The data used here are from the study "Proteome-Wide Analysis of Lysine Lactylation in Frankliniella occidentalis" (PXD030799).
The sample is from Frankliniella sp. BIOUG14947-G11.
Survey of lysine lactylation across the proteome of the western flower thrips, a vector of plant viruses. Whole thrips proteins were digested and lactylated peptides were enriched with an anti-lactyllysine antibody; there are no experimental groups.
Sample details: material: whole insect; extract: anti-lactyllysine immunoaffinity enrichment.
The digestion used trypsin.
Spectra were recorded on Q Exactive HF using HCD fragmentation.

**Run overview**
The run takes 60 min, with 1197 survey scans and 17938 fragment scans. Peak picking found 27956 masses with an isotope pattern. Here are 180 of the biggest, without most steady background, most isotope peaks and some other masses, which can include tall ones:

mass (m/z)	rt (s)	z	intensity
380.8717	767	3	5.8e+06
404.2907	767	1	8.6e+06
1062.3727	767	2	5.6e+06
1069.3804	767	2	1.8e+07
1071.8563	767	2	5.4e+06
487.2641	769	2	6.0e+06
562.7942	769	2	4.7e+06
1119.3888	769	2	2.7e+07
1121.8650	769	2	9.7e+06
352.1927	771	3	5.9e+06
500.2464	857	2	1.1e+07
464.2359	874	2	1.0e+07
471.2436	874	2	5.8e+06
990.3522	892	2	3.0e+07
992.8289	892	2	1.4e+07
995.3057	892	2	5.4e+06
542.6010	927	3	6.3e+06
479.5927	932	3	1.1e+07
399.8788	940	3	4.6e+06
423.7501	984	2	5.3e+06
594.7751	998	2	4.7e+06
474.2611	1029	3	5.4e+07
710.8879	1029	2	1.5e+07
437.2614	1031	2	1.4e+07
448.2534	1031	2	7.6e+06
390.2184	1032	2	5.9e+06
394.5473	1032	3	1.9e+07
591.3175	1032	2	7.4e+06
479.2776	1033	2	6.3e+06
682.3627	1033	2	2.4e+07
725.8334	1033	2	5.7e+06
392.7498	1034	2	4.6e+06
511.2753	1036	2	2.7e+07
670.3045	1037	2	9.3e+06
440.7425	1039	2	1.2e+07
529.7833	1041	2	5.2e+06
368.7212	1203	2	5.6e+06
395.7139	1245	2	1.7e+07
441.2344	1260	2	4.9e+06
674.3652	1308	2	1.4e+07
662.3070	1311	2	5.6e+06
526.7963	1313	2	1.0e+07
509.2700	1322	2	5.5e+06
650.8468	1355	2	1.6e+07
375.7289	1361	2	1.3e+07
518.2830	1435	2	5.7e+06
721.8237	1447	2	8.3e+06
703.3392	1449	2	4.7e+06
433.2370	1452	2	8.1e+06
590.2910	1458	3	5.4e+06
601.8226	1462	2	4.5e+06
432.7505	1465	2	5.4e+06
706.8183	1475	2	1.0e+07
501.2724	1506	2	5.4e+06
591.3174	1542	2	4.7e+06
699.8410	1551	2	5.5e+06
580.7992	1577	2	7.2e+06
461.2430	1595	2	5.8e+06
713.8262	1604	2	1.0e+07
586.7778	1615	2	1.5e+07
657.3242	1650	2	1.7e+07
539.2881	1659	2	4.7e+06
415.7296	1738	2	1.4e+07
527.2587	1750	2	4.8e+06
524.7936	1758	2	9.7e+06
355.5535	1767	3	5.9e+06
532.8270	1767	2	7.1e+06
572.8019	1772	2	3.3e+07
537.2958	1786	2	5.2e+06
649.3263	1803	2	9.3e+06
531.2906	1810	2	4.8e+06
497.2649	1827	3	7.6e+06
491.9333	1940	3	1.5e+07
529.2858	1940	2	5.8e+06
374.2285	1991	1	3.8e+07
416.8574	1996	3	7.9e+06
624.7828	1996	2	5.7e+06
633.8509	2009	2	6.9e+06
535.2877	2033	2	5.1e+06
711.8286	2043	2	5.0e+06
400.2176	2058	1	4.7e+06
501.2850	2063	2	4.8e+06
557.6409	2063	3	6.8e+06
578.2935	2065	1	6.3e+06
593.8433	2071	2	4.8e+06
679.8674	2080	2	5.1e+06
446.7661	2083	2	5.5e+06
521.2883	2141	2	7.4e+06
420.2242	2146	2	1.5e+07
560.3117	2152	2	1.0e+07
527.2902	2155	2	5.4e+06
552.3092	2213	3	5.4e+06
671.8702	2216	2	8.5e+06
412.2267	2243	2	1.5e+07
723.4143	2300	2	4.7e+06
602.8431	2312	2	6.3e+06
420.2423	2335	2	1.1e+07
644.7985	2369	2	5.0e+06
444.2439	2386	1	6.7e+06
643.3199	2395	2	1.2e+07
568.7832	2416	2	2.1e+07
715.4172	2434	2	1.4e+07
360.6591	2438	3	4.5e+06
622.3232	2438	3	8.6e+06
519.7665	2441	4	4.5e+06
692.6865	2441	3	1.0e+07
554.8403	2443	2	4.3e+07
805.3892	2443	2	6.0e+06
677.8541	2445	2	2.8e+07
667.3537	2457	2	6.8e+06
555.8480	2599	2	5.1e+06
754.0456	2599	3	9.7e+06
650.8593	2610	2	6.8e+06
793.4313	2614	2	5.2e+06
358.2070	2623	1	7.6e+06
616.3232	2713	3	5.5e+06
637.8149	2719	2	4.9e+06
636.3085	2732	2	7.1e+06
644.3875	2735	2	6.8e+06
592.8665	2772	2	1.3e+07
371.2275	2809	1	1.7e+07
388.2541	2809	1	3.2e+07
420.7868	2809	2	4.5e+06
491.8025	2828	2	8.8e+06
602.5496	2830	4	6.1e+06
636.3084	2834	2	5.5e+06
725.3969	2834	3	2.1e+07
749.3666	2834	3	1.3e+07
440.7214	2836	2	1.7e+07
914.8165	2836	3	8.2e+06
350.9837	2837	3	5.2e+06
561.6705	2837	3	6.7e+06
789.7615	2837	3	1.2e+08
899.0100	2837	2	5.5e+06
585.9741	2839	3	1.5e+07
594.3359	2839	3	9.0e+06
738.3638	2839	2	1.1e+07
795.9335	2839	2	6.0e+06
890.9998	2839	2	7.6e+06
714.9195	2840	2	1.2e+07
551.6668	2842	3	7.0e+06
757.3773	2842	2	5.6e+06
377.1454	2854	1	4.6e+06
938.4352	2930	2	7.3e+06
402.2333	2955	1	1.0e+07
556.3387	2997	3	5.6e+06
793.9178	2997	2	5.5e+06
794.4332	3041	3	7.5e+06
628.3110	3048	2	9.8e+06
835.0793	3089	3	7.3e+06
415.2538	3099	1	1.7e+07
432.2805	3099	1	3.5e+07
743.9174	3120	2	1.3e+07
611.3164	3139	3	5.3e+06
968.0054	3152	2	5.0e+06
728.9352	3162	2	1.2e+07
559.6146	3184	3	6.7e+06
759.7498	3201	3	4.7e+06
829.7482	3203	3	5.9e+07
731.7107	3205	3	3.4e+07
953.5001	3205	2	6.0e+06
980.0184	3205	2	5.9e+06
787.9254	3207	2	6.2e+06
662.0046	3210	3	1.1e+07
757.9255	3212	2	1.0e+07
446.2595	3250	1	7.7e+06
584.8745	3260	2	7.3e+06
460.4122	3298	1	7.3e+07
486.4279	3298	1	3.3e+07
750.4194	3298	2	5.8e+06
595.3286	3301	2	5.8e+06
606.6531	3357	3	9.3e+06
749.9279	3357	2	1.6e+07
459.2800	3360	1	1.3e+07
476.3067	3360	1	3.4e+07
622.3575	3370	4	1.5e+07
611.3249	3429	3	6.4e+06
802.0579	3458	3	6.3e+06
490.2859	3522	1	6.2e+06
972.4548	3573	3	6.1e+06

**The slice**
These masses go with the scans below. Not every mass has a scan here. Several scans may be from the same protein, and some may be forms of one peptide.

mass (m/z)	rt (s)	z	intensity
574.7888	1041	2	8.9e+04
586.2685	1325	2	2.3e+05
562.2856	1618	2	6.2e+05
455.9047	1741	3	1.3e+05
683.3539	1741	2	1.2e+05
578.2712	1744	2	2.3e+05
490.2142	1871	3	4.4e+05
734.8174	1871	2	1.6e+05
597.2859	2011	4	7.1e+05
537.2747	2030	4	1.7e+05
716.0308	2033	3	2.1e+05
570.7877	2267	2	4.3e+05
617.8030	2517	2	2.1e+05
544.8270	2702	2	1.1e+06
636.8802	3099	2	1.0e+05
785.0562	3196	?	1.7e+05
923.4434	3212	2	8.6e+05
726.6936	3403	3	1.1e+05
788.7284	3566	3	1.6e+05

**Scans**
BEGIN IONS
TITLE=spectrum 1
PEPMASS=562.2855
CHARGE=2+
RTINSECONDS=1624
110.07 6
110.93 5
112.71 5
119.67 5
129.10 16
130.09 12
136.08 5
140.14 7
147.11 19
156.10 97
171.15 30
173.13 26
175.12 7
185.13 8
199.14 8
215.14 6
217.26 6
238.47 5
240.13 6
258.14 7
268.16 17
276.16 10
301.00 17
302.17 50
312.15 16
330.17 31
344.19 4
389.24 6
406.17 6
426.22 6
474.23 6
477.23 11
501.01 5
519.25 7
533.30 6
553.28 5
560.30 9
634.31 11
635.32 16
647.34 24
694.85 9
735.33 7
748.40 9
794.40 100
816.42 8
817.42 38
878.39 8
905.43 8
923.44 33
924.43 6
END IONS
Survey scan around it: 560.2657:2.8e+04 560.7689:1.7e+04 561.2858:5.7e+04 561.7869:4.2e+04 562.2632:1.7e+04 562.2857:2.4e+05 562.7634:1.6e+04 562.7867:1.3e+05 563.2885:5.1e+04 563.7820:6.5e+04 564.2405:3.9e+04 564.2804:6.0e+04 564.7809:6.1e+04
Peak identities: {"147.11": "y1 +K", "276.16": "y2 +E", "389.24": "y3 +I", "560.30": "y5 +GN", "647.34": "y6 +S", "794.40": "y7 +F", "923.44": "y8 +E", "330.17": "b2 +K[+72.0211]E", "477.23": "b3 +F", "735.33": "b6 +SGN", "129.10": "y1-H2O", "130.09": "y1-NH3", "258.14": "y2-H2O", "905.43": "y8-H2O", "312.15": "b2-H2O", "173.13": "a1", "302.17": "a2", "553.28": "precursor-H2O^2", "406.17": "FSGN internal"}
Interpretation: K[+72.0211]EFSGNIEK, 0.90
Source protein: Annexin (LOC113216562, A0A9C6WVB8, Frankliniella occidentalis)

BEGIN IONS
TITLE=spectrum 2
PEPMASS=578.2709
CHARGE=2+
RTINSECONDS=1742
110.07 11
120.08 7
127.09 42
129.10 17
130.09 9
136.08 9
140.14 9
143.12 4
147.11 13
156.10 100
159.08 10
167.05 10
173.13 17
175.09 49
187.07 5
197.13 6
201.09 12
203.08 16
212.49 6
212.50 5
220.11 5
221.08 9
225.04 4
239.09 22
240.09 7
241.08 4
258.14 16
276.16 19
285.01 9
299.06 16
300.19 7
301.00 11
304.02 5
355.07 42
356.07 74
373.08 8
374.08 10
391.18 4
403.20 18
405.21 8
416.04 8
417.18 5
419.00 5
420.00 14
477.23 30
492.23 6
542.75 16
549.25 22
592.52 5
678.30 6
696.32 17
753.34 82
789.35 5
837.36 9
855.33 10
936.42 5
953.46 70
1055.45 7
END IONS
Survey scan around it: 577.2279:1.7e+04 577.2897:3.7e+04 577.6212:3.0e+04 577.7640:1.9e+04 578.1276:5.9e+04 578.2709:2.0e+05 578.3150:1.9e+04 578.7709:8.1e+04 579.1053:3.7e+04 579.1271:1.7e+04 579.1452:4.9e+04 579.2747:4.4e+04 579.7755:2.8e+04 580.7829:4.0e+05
Peak identities: {"147.11": "y1 +K", "276.16": "y2 +E", "391.18": "y3 +D", "492.23": "y4 +T", "549.25": "y5 +G", "696.32": "y6 +F", "753.34": "y7 +G", "953.46": "y8 +K[+72.0211]", "477.23": "y8^2", "542.75": "y9^2 +M", "203.08": "b2 +AM", "403.20": "b3 +K[+72.0211]", "129.10": "y1-H2O", "130.09": "y1-NH3", "258.14": "y2-H2O", "678.30": "y6-H2O", "936.42": "y8-NH3", "175.09": "a2", "159.08": "GT internal", "405.21": "K[+72.0211]GF internal", "120.08": "imm F"}
Interpretation: AMK[+72.0211]GFGTDEK, 0.90
Source protein: Annexin (LOC113216562, A0A9C6WVB8, Frankliniella occidentalis)

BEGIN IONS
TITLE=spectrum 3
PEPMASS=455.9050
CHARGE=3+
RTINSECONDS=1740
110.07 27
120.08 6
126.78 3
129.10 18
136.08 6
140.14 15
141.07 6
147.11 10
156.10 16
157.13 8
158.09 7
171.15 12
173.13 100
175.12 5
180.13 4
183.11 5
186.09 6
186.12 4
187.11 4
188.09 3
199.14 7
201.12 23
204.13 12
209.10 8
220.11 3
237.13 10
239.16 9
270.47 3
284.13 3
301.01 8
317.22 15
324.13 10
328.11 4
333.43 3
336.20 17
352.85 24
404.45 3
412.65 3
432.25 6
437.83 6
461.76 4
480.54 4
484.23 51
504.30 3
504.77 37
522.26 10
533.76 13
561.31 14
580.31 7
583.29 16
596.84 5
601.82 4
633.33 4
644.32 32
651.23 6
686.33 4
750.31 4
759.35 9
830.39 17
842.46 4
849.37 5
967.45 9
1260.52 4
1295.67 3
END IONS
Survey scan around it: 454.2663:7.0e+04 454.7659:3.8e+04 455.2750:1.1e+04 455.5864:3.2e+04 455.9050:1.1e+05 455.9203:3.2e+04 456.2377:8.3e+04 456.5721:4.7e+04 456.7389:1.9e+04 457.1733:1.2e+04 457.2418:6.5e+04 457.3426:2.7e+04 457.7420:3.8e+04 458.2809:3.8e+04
Peak identities: {"147.11": "y1 +K", "204.13": "y2 +G", "317.22": "y3 +L", "432.25": "y4 +D", "644.32": "y6 +PD", "759.35": "y7 +D", "830.39": "y8 +A", "967.45": "y9 +H", "484.23": "y9^2", "533.76": "y10^2 +V", "583.29": "y11^2 +V", "201.12": "b2 +TV", "129.10": "y1-H2O", "186.12": "y2-H2O", "187.11": "y2-NH3", "183.11": "b2-H2O", "173.13": "a2", "171.15": "VV-CO internal", "199.14": "VV internal", "209.10": "HA internal", "237.13": "VH internal", "324.13": "HAD internal", "328.11": "DPD internal", "336.20": "VVH internal", "110.07": "imm H"}
Interpretation: TVVVHADPDDLGK, 0.99
Source protein: Superoxide dismutase [Cu-Zn] (LOC113211210, A0A6J1SVJ6, Frankliniella occidentalis)

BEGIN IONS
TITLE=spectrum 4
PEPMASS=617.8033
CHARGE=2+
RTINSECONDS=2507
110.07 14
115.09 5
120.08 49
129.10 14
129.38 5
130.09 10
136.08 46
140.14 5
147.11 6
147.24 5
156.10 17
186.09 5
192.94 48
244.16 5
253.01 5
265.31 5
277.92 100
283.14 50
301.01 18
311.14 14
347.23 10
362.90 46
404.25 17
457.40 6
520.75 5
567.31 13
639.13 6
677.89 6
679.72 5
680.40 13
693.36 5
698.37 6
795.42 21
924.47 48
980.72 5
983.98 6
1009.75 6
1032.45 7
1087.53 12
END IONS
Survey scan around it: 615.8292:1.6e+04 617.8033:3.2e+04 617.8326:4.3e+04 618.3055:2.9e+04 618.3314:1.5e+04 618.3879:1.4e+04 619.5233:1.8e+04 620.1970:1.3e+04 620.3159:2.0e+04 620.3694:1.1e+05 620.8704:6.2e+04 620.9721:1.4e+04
Peak identities: {"147.11": "y1 +K", "347.23": "y2 +K[+72.0211]", "404.25": "y3 +G", "567.31": "y4 +Y", "680.40": "y5 +L", "795.42": "y6 +D", "924.47": "y7 +E", "1087.53": "y8 +Y", "311.14": "b2 +FY", "129.10": "y1-H2O", "130.09": "y1-NH3", "283.14": "a2", "120.08": "imm F", "136.08": "imm Y"}
Interpretation: FYEDLYGK[+72.0211]K, 0.90
Source protein: Annexin (LOC113216562, A0A9C6WVB8, Frankliniella occidentalis)

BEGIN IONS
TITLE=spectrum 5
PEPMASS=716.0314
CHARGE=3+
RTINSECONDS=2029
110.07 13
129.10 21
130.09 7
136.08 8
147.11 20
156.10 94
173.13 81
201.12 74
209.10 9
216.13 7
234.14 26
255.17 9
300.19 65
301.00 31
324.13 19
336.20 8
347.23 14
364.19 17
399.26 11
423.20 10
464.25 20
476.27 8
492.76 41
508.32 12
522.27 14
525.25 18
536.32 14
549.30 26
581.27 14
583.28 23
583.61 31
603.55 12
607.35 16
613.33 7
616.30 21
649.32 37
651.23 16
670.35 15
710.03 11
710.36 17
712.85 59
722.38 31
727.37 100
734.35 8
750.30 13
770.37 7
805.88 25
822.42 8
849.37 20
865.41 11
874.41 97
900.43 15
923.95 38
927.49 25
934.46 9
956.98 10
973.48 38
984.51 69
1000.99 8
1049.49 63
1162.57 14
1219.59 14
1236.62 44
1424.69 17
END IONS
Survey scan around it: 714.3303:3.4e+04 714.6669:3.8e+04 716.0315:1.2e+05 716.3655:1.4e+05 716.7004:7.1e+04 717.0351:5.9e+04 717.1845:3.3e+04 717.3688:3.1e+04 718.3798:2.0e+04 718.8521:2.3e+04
Relative to scan 3, this peptide measures about 780.38 Da heavier. Shared peaks include that scan's b2 and y1. Moved by the same mass, divided by the ion's charge: scan 3's y2 to 984.51 (y9 here), y6 to 1424.69 (y13 here), y9^2 to 874.41 (y16^2 here), y10^2 to 923.95 (y17^2 here), y11^2 to 973.48 (y18^2 here).
Peak identities: {"147.11": "y1 +K", "234.14": "y2 +S", "347.23": "y3 +L", "476.27": "y4 +E", "613.33": "y5 +H", "670.35": "y6 +G", "727.37": "y7 +G", "364.19": "y7^2", "927.49": "y8 +K[+72.0211]", "464.25": "y8^2", "984.51": "y9 +G", "492.76": "y9^2", "549.30": "y10^2 +L", "1424.69": "y13 +PDD", "712.85": "y13^2", "770.37": "y14^2 +D", "805.88": "y15^2 +A", "874.41": "y16^2 +H", "923.95": "y17^2 +V", "616.30": "y17^3", "973.48": "y18^2 +V", "649.32": "y18^3", "201.12": "b2 +TV", "300.19": "b3 +V", "399.26": "b4 +V", "536.32": "b5 +H", "607.35": "b6 +A", "722.38": "b7 +D", "934.46": "b9 +PD", "1049.49": "b10 +D", "525.25": "b10^2", "1162.57": "b11 +L", "1219.59": "b12 +G", "710.36": "b13^2 +K[+72.0211]", "900.43": "b17^2", "956.98": "b18^2 +L", "129.10": "y1-H2O", "130.09": "y1-NH3", "216.13": "y2-H2O", "865.41": "y16-H2O^2", "173.13": "a2", "508.32": "a5", "710.03": "precursor-H2O^3", "209.10": "HA internal", "324.13": "HAD internal", "336.20": "VVH internal", "423.20": "VHAD internal", "110.07": "imm H"}
Interpretation: TVVVHADPDDLGK[+72.0211]GGHELSK, 0.90
Source protein: Superoxide dismutase [Cu-Zn] (LOC113211210, A0A6J1SVJ6, Frankliniella occidentalis)

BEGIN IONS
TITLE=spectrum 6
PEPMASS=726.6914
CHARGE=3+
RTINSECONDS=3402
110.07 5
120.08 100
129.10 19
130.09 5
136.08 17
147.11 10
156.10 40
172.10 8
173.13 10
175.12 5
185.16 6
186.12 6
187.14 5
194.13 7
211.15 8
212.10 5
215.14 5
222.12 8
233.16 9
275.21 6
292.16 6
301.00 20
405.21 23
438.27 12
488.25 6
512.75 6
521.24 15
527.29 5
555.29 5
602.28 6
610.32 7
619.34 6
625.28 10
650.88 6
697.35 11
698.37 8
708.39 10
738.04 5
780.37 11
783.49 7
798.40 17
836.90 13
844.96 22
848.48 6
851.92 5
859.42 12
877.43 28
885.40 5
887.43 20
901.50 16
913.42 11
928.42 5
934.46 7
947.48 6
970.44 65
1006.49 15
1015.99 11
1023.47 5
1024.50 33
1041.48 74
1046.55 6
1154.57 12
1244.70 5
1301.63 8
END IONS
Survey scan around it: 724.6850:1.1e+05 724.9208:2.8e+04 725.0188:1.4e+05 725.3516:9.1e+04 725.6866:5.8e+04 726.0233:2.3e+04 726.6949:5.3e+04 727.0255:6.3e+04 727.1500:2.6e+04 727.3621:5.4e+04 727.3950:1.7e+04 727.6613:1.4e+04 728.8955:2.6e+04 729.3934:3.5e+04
Peak identities: {"147.11": "y1 +K", "275.21": "y2 +K", "438.27": "y3 +Y", "610.32": "y5 +GD", "697.35": "y6 +S", "798.40": "y7 +T", "913.42": "y8 +D", "970.44": "y9 +G", "1041.48": "y10 +A", "521.24": "y10^2", "1154.57": "y11 +I", "1301.63": "y12 +F", "780.37": "y14^2 +EE", "836.90": "y15^2 +L", "887.43": "y16^2 +T", "1015.99": "y18^2 +GK[+72.0211]", "405.21": "b3 +FGK[+72.0211]", "619.34": "b5 +TL", "877.43": "b7 +EE", "1024.50": "b8 +F", "512.75": "b8^2", "129.10": "y1-H2O", "130.09": "y1-NH3", "1023.47": "y10-H2O", "488.25": "b4-H2O", "859.42": "b7-H2O", "1006.49": "b8-H2O", "187.14": "TL-CO internal", "215.14": "TL internal", "292.16": "YK internal", "120.08": "imm F", "136.08": "imm Y"}
Interpretation: FGK[+72.0211]TLEEFIAGDTSGDYKK, 0.70
Source protein: Annexin (LOC113216562, A0A9C6WVB8, Frankliniella occidentalis), if the peptide is right

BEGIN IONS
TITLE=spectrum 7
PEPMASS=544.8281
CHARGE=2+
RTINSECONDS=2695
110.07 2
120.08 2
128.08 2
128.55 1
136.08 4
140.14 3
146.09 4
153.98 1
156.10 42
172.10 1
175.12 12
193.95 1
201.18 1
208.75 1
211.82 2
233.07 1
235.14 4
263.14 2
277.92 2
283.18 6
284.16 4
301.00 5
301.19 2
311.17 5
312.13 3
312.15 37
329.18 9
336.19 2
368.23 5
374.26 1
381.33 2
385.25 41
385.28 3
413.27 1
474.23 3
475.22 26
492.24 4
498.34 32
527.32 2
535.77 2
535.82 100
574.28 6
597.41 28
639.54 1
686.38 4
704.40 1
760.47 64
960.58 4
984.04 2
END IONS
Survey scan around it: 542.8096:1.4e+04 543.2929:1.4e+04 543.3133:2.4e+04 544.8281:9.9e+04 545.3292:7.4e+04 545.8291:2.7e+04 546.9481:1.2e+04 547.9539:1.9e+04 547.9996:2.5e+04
Peak identities: {"175.12": "y1 +R", "385.25": "y3 +PI", "498.34": "y4 +L", "597.41": "y5 +V", "760.47": "y6 +Y", "960.58": "y7 +K[+72.0211]", "329.18": "b2 +QK[+72.0211]", "492.24": "b3 +Y", "704.40": "b5 +VL", "368.23": "y3-NH3", "311.17": "b2-H2O", "312.15": "b2-NH3", "474.23": "b3-H2O", "475.22": "b3-NH3", "574.28": "b4-NH3", "686.38": "b5-H2O", "301.19": "a2", "535.82": "precursor-H2O^2", "235.14": "YV-CO internal", "263.14": "YV internal", "136.08": "imm Y"}
Interpretation: QK[+72.0211]YVLPIR, 0.90
Source protein: ATP synthase subunit f, mitochondrial (LOC113205633, A0A9C6X6F7, Frankliniella occidentalis)

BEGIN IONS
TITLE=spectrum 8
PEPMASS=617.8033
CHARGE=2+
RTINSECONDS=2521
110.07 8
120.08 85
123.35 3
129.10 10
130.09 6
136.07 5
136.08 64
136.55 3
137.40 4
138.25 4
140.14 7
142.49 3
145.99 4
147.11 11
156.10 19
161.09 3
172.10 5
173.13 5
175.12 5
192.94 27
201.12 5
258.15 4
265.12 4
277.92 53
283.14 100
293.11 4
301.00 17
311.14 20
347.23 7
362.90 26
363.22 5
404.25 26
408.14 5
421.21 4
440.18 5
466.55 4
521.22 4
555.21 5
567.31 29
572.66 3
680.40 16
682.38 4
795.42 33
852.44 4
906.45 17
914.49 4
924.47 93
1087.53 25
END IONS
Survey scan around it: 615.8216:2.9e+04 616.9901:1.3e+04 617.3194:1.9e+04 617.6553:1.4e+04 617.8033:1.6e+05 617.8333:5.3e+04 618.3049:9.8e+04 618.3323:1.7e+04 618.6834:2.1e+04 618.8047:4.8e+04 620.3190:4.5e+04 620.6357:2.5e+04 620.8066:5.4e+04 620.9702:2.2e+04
Same precursor as scan 4 and at about the same time. Recurring here: that scan's y1, y2, y3, y4, y5, y6, y7 and y8.
Peak identities: {"147.11": "y1 +K", "347.23": "y2 +K[+72.0211]", "404.25": "y3 +G", "567.31": "y4 +Y", "680.40": "y5 +L", "795.42": "y6 +D", "924.47": "y7 +E", "1087.53": "y8 +Y", "311.14": "b2 +FY", "440.18": "b3 +E", "555.21": "b4 +D", "129.10": "y1-H2O", "130.09": "y1-NH3", "906.45": "y7-H2O", "283.14": "a2", "258.15": "GK[+72.0211] internal", "265.12": "YE-CO internal", "293.11": "YE internal", "408.14": "YED internal", "421.21": "YGK[+72.0211] internal", "521.22": "YEDL internal", "120.08": "imm F", "136.08": "imm Y"}
Interpretation: FYEDLYGK[+72.0211]K, 0.90
Source protein: Annexin (LOC113216562, A0A9C6WVB8, Frankliniella occidentalis)

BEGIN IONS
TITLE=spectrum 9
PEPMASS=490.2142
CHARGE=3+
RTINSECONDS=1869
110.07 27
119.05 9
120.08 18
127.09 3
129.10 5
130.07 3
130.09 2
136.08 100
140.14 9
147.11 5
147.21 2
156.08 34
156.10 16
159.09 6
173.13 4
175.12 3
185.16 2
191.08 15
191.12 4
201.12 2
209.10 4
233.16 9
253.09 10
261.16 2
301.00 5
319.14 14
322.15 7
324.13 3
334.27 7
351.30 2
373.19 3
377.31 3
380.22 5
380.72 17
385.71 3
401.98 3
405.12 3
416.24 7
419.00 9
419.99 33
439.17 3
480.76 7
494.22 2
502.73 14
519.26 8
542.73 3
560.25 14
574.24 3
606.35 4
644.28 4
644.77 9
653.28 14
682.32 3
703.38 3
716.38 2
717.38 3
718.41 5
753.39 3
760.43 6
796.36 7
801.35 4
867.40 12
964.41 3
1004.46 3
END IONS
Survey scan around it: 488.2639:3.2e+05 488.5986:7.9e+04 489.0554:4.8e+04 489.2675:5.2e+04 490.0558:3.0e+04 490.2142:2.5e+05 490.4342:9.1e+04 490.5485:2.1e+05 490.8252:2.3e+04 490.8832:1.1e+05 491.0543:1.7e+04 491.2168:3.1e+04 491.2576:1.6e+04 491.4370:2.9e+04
Peak identities: {"156.08": "y1 +H", "319.14": "y2 +Y", "519.26": "y3 +K[+72.0211]", "682.32": "y4 +Y", "796.36": "y5 +N", "867.40": "y6 +A", "1004.46": "y7 +H", "502.73": "y7^2", "560.25": "y8^2 +D", "653.28": "y9^2 +W", "494.22": "y7-NH3^2", "644.28": "y9-H2O^2", "644.77": "y9-NH3^2", "322.15": "a2", "209.10": "HA internal", "253.09": "DH internal", "324.13": "DHA internal", "439.17": "WDH internal", "110.07": "imm H", "136.08": "imm Y", "159.09": "imm W"}
Interpretation: YWDHANYK[+72.0211]YH, 0.90
Source protein: ATP synthase subunit f, mitochondrial (LOC113205633, A0A9C6X6F7, Frankliniella occidentalis)

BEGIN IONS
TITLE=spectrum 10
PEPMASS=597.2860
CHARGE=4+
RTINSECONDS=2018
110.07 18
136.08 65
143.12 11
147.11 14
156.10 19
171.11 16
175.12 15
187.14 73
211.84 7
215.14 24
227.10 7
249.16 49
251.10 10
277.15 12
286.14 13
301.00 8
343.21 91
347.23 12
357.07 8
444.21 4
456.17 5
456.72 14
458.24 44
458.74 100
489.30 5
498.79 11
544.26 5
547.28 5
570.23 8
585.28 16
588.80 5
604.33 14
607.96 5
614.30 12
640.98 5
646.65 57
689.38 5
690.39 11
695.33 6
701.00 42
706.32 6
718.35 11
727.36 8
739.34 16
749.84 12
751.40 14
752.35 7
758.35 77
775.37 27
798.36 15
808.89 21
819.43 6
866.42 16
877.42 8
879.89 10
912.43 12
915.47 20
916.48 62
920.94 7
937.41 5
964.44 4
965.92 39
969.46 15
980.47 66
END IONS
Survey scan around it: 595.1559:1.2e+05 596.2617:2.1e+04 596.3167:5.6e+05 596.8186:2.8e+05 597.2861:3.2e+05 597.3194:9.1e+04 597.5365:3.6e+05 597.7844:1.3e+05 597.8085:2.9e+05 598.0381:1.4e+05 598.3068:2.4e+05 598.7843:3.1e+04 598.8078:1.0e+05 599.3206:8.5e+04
Peak identities: {"175.12": "y1 +R", "343.21": "y3 +PA", "718.35": "y6 +PYD", "775.37": "y7 +G", "912.43": "y8 +H", "456.72": "y8^2", "727.36": "y12^2", "808.89": "y13^2 +Y", "877.42": "y14^2 +H", "585.28": "y14^3", "920.94": "y15^2 +S", "614.30": "y15^3", "969.46": "y16^2 +P", "646.65": "y16^3", "701.00": "y17^3 +Y", "739.34": "y18^3 +D", "758.35": "y19^3 +G", "171.11": "b2 +IG", "286.14": "b3 +D", "143.12": "a2", "110.07": "imm H", "136.08": "imm Y"}
Interpretation: IGDYPSHYNQK[+72.0211]VHGPYDPAR, 0.75
Source protein: ATP synthase subunit f, mitochondrial (LOC113205633, A0A9C6X6F7, Frankliniella occidentalis), if the peptide is right

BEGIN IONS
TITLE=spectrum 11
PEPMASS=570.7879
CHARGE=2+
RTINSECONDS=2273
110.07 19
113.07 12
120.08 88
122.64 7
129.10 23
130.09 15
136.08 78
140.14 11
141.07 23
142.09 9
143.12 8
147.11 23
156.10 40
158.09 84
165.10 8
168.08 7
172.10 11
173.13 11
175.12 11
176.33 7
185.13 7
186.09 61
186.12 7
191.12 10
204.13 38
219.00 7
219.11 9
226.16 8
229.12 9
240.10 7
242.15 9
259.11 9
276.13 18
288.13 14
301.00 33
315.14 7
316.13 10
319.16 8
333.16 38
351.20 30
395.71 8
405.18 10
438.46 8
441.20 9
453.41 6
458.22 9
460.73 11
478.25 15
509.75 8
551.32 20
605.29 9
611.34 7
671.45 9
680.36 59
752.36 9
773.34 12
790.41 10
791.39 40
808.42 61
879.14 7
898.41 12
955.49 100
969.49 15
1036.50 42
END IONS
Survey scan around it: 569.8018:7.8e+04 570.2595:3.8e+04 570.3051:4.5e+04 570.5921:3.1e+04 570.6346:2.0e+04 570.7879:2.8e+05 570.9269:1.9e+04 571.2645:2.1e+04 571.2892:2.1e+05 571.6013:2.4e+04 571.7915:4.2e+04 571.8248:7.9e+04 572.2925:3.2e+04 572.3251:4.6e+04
Peak identities: {"147.11": "y1 +K", "204.13": "y2 +G", "351.20": "y3 +F", "551.32": "y4 +K[+72.0211]", "680.36": "y5 +E", "808.42": "y6 +Q", "955.49": "y7 +F", "478.25": "y7^2", "186.09": "b2 +NA", "333.16": "b3 +F", "129.10": "y1-H2O", "130.09": "y1-NH3", "186.12": "y2-H2O", "790.41": "y6-H2O", "791.39": "y6-NH3", "395.71": "y6-H2O^2", "168.08": "b2-H2O", "315.14": "b3-H2O", "316.13": "b3-NH3", "773.34": "b6-NH3", "158.09": "a2", "191.12": "AF-CO internal", "219.11": "AF internal", "276.13": "FQ internal", "405.18": "FQE internal", "458.22": "QEK[+72.0211] internal", "605.29": "FQEK[+72.0211] internal", "120.08": "imm F"}
Interpretation: NAFQEK[+72.0211]FGK, 0.90
Source protein: Annexin (LOC113216562, A0A9C6WVB8, Frankliniella occidentalis)

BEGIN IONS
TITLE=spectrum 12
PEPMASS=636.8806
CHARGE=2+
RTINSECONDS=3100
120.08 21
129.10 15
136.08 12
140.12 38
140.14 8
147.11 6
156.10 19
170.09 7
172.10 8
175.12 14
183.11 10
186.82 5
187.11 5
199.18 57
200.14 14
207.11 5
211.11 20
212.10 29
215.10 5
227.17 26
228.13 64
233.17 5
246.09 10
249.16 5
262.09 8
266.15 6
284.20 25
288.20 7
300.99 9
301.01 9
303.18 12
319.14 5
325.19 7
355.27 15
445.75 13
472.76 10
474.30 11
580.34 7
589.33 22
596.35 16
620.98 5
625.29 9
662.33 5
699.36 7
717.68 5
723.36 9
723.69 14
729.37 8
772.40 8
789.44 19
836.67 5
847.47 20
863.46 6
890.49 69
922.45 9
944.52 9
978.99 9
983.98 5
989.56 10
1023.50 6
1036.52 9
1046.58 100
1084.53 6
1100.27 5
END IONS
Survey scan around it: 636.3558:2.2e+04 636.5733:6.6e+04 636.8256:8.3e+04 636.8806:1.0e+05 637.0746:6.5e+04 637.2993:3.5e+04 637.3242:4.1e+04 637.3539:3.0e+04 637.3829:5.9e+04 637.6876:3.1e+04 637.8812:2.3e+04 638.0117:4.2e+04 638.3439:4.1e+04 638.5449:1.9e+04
Peak identities: {"175.12": "y1 +R", "288.20": "y2 +L", "474.30": "y4 +SV", "589.33": "y5 +D", "789.44": "y6 +K[+72.0211]", "890.49": "y7 +T", "445.75": "y7^2", "989.56": "y8 +V", "1046.58": "y9 +G", "580.34": "y10^2 +L", "227.17": "b2 +LL", "284.20": "b3 +G", "199.18": "a2", "187.11": "SV internal"}
Interpretation: LLGVTK[+72.0211]DSVLR, 0.90
Source protein: Talin-1 isoform X1 (LOC113209115, A0A9C6TYZ4, Frankliniella occidentalis)

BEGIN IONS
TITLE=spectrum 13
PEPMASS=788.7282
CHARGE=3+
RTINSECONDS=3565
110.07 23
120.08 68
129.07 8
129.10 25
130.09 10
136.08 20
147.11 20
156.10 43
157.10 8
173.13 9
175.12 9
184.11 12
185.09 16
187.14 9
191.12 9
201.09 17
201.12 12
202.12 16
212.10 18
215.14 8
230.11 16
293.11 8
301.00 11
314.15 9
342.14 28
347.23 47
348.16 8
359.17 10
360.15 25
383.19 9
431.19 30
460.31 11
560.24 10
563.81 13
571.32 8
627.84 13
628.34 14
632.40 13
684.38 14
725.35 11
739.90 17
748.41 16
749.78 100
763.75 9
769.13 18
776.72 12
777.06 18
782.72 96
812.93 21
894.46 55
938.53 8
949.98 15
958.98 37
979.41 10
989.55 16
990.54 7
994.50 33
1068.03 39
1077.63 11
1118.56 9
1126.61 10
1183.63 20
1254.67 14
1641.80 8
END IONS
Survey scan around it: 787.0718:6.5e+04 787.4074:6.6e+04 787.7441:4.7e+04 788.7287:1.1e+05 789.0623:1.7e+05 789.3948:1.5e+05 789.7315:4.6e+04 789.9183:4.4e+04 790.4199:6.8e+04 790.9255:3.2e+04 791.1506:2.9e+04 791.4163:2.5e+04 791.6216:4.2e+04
Peak identities: {"147.11": "y1 +K", "347.23": "y2 +K[+72.0211]", "460.31": "y3 +I", "632.40": "y5 +TA", "989.55": "y8 +DIE", "1126.61": "y9 +H", "563.81": "y9^2", "1183.63": "y10 +G", "1254.67": "y11 +A", "627.84": "y11^2", "684.38": "y12^2 +L", "748.41": "y13^2 +Q", "812.93": "y14^2 +E", "894.46": "y15^2 +Y", "958.98": "y16^2 +E", "994.50": "y17^2 +A", "1068.03": "y18^2 +F", "1118.56": "y19^2 +T", "230.11": "b2 +QT", "129.10": "y1-H2O", "130.09": "y1-NH3", "739.90": "y13-NH3^2", "949.98": "y16-H2O^2", "212.10": "b2-H2O", "359.17": "b3-H2O", "360.15": "b3-NH3", "431.19": "b4-NH3", "560.24": "b5-NH3", "979.41": "b8-H2O", "202.12": "a2", "782.72": "precursor-H2O^3", "129.07": "AG internal", "201.09": "AE internal", "293.11": "EY internal", "348.16": "FAE internal", "110.07": "imm H", "120.08": "imm F", "136.08": "imm Y", "628.34": "y11^2 isotope"}
Interpretation: QTFAEYEQLAGHDIETAIK[+72.0211]K, 0.90
Source protein: Annexin (LOC113216562, A0A9C6WVB8, Frankliniella occidentalis)

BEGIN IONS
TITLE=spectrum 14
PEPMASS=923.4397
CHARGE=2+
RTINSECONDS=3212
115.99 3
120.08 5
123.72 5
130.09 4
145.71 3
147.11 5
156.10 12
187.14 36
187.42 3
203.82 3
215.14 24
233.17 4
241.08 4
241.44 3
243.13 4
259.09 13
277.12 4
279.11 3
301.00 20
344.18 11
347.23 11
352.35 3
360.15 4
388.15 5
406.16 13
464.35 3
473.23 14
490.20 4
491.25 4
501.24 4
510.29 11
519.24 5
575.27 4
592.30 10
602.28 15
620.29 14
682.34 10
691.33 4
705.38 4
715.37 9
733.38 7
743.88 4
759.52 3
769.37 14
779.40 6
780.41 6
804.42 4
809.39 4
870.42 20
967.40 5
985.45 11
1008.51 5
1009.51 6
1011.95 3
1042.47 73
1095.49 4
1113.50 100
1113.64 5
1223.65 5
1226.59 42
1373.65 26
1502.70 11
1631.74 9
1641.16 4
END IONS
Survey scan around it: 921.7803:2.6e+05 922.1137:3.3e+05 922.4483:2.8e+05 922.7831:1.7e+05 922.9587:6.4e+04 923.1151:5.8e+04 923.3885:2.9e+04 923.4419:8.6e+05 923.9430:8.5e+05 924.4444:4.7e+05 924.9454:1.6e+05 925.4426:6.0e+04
Peak identities: {"147.11": "y1 +K", "347.23": "y2 +K[+72.0211]", "510.29": "y3 +Y", "682.34": "y5 +GD", "769.37": "y6 +S", "870.42": "y7 +T", "985.45": "y8 +D", "1042.47": "y9 +G", "1113.50": "y10 +A", "1226.59": "y11 +I", "1373.65": "y12 +F", "1502.70": "y13 +E", "1631.74": "y14 +E", "215.14": "b2 +TL", "344.18": "b3 +E", "473.23": "b4 +E", "620.29": "b5 +F", "733.38": "b6 +I", "804.42": "b7 +A", "130.09": "y1-NH3", "1095.49": "y10-H2O", "602.28": "b5-H2O", "715.37": "b6-H2O", "187.14": "a2", "592.30": "a5", "705.38": "a6", "241.08": "EE-H2O internal", "243.13": "LE internal", "259.09": "EE internal", "277.12": "EF internal", "388.15": "EEF-H2O internal", "406.16": "EEF internal", "519.24": "LEEF internal", "120.08": "imm F"}
Interpretation: TLEEFIAGDTSGDYK[+72.0211]K, 0.90
Source protein: Annexin (LOC113216562, A0A9C6WVB8, Frankliniella occidentalis)

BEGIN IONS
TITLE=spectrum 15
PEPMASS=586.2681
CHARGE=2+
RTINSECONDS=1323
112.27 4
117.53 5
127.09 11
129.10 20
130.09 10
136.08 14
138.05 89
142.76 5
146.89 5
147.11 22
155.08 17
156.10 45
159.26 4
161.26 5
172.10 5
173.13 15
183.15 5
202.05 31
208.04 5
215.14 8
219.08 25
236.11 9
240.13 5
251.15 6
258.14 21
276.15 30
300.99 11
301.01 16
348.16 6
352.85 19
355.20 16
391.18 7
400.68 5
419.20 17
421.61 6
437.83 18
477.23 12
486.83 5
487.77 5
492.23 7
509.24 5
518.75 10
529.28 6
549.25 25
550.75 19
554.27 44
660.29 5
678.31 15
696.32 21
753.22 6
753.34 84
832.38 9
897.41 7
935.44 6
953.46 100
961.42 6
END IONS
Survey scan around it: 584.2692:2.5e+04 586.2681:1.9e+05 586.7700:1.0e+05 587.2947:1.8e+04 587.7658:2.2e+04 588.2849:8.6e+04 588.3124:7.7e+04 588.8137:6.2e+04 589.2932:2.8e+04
Against scan 2, this peptide measures about 15.99 Da heavier. Shared peaks include that scan's y2, y3, y4, y5, y6, y7, y8 and y8^2. Shifted by that mass, divided by the ion's charge: scan 2's b2 to 219.08, b3 to 419.20, y9^2 to 550.75.
Peak identities: {"147.11": "y1 +K", "276.15": "y2 +E", "391.18": "y3 +D", "492.23": "y4 +T", "549.25": "y5 +G", "696.32": "y6 +F", "753.34": "y7 +G", "953.46": "y8 +K[+72.0211]", "477.23": "y8^2", "550.75": "y9^2 +M[+15.9949]", "219.08": "b2 +AM[+15.9949]", "419.20": "b3 +K[+72.0211]", "129.10": "y1-H2O", "130.09": "y1-NH3", "258.14": "y2-H2O", "678.31": "y6-H2O", "935.44": "y8-H2O", "518.75": "y9-CH4SO^2", "155.08": "b2-CH4SO", "355.20": "b3-CH4SO", "832.38": "b8-CH4SO", "961.42": "b9-CH4SO", "554.27": "precursor-CH4SO^2", "348.16": "M[+15.9949]K[+72.0211] internal"}
Interpretation: AM[+15.9949]K[+72.0211]GFGTDEK, 0.90
Source protein: Annexin (LOC113216562, A0A9C6WVB8, Frankliniella occidentalis)

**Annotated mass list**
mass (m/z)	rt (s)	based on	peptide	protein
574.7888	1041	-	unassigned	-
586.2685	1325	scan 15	AM[+15.9949]K[+72.0211]GFGTDEK	Annexin (A0A9C6WVB8)
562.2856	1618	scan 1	K[+72.0211]EFSGNIEK	Annexin (A0A9C6WVB8)
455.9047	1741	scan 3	TVVVHADPDDLGK	Superoxide dismutase [Cu-Zn] (A0A6J1SVJ6)
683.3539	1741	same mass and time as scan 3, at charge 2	TVVVHADPDDLGK	Superoxide dismutase [Cu-Zn] (A0A6J1SVJ6)
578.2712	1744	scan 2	AMK[+72.0211]GFGTDEK	Annexin (A0A9C6WVB8)
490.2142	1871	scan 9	YWDHANYK[+72.0211]YH	ATP synthase subunit f, mitochondrial (A0A9C6X6F7)
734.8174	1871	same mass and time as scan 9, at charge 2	YWDHANYK[+72.0211]YH	ATP synthase subunit f, mitochondrial (A0A9C6X6F7)
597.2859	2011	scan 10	IGDYPSHYNQK[+72.0211]VHGPYDPAR (uncertain)	ATP synthase subunit f, mitochondrial (A0A9C6X6F7), if the peptide is right
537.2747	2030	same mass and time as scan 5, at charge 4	TVVVHADPDDLGK[+72.0211]GGHELSK	Superoxide dismutase [Cu-Zn] (A0A6J1SVJ6)
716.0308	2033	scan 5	TVVVHADPDDLGK[+72.0211]GGHELSK	Superoxide dismutase [Cu-Zn] (A0A6J1SVJ6)
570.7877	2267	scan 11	NAFQEK[+72.0211]FGK	Annexin (A0A9C6WVB8)
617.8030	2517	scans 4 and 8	FYEDLYGK[+72.0211]K	Annexin (A0A9C6WVB8)
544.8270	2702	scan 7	QK[+72.0211]YVLPIR	ATP synthase subunit f, mitochondrial (A0A9C6X6F7)
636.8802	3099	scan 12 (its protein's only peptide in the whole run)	LLGVTK[+72.0211]DSVLR	Talin-1 isoform X1 (A0A9C6TYZ4) (rests on one peptide)
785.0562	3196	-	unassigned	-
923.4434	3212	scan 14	TLEEFIAGDTSGDYK[+72.0211]K	Annexin (A0A9C6WVB8)
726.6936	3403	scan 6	FGK[+72.0211]TLEEFIAGDTSGDYKK (uncertain)	Annexin (A0A9C6WVB8), if the peptide is right
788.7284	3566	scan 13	QTFAEYEQLAGHDIETAIK[+72.0211]K	Annexin (A0A9C6WVB8)

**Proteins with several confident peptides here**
- Scans 1, 2, 4, 8, 11, 13, 14 and 15: 6 peptides of Annexin (LOC113216562, A0A9C6WVB8, Frankliniella occidentalis). These scans cover residues 32-41, 133-141, 213-240 and 291-315 of its 322 residues. Scan 6 may belong here too.
- Scans 3 and 5: 2 peptides of Superoxide dismutase [Cu-Zn] (LOC113211210, A0A6J1SVJ6, Frankliniella occidentalis). These scans cover residues 116-135 of its 154 residues.
- Scans 7 and 9: 2 peptides of ATP synthase subunit f, mitochondrial (LOC113205633, A0A9C6X6F7, Frankliniella occidentalis). These scans cover residues 73-80 and 105-114 of its 114 residues. Scan 10 may belong here too.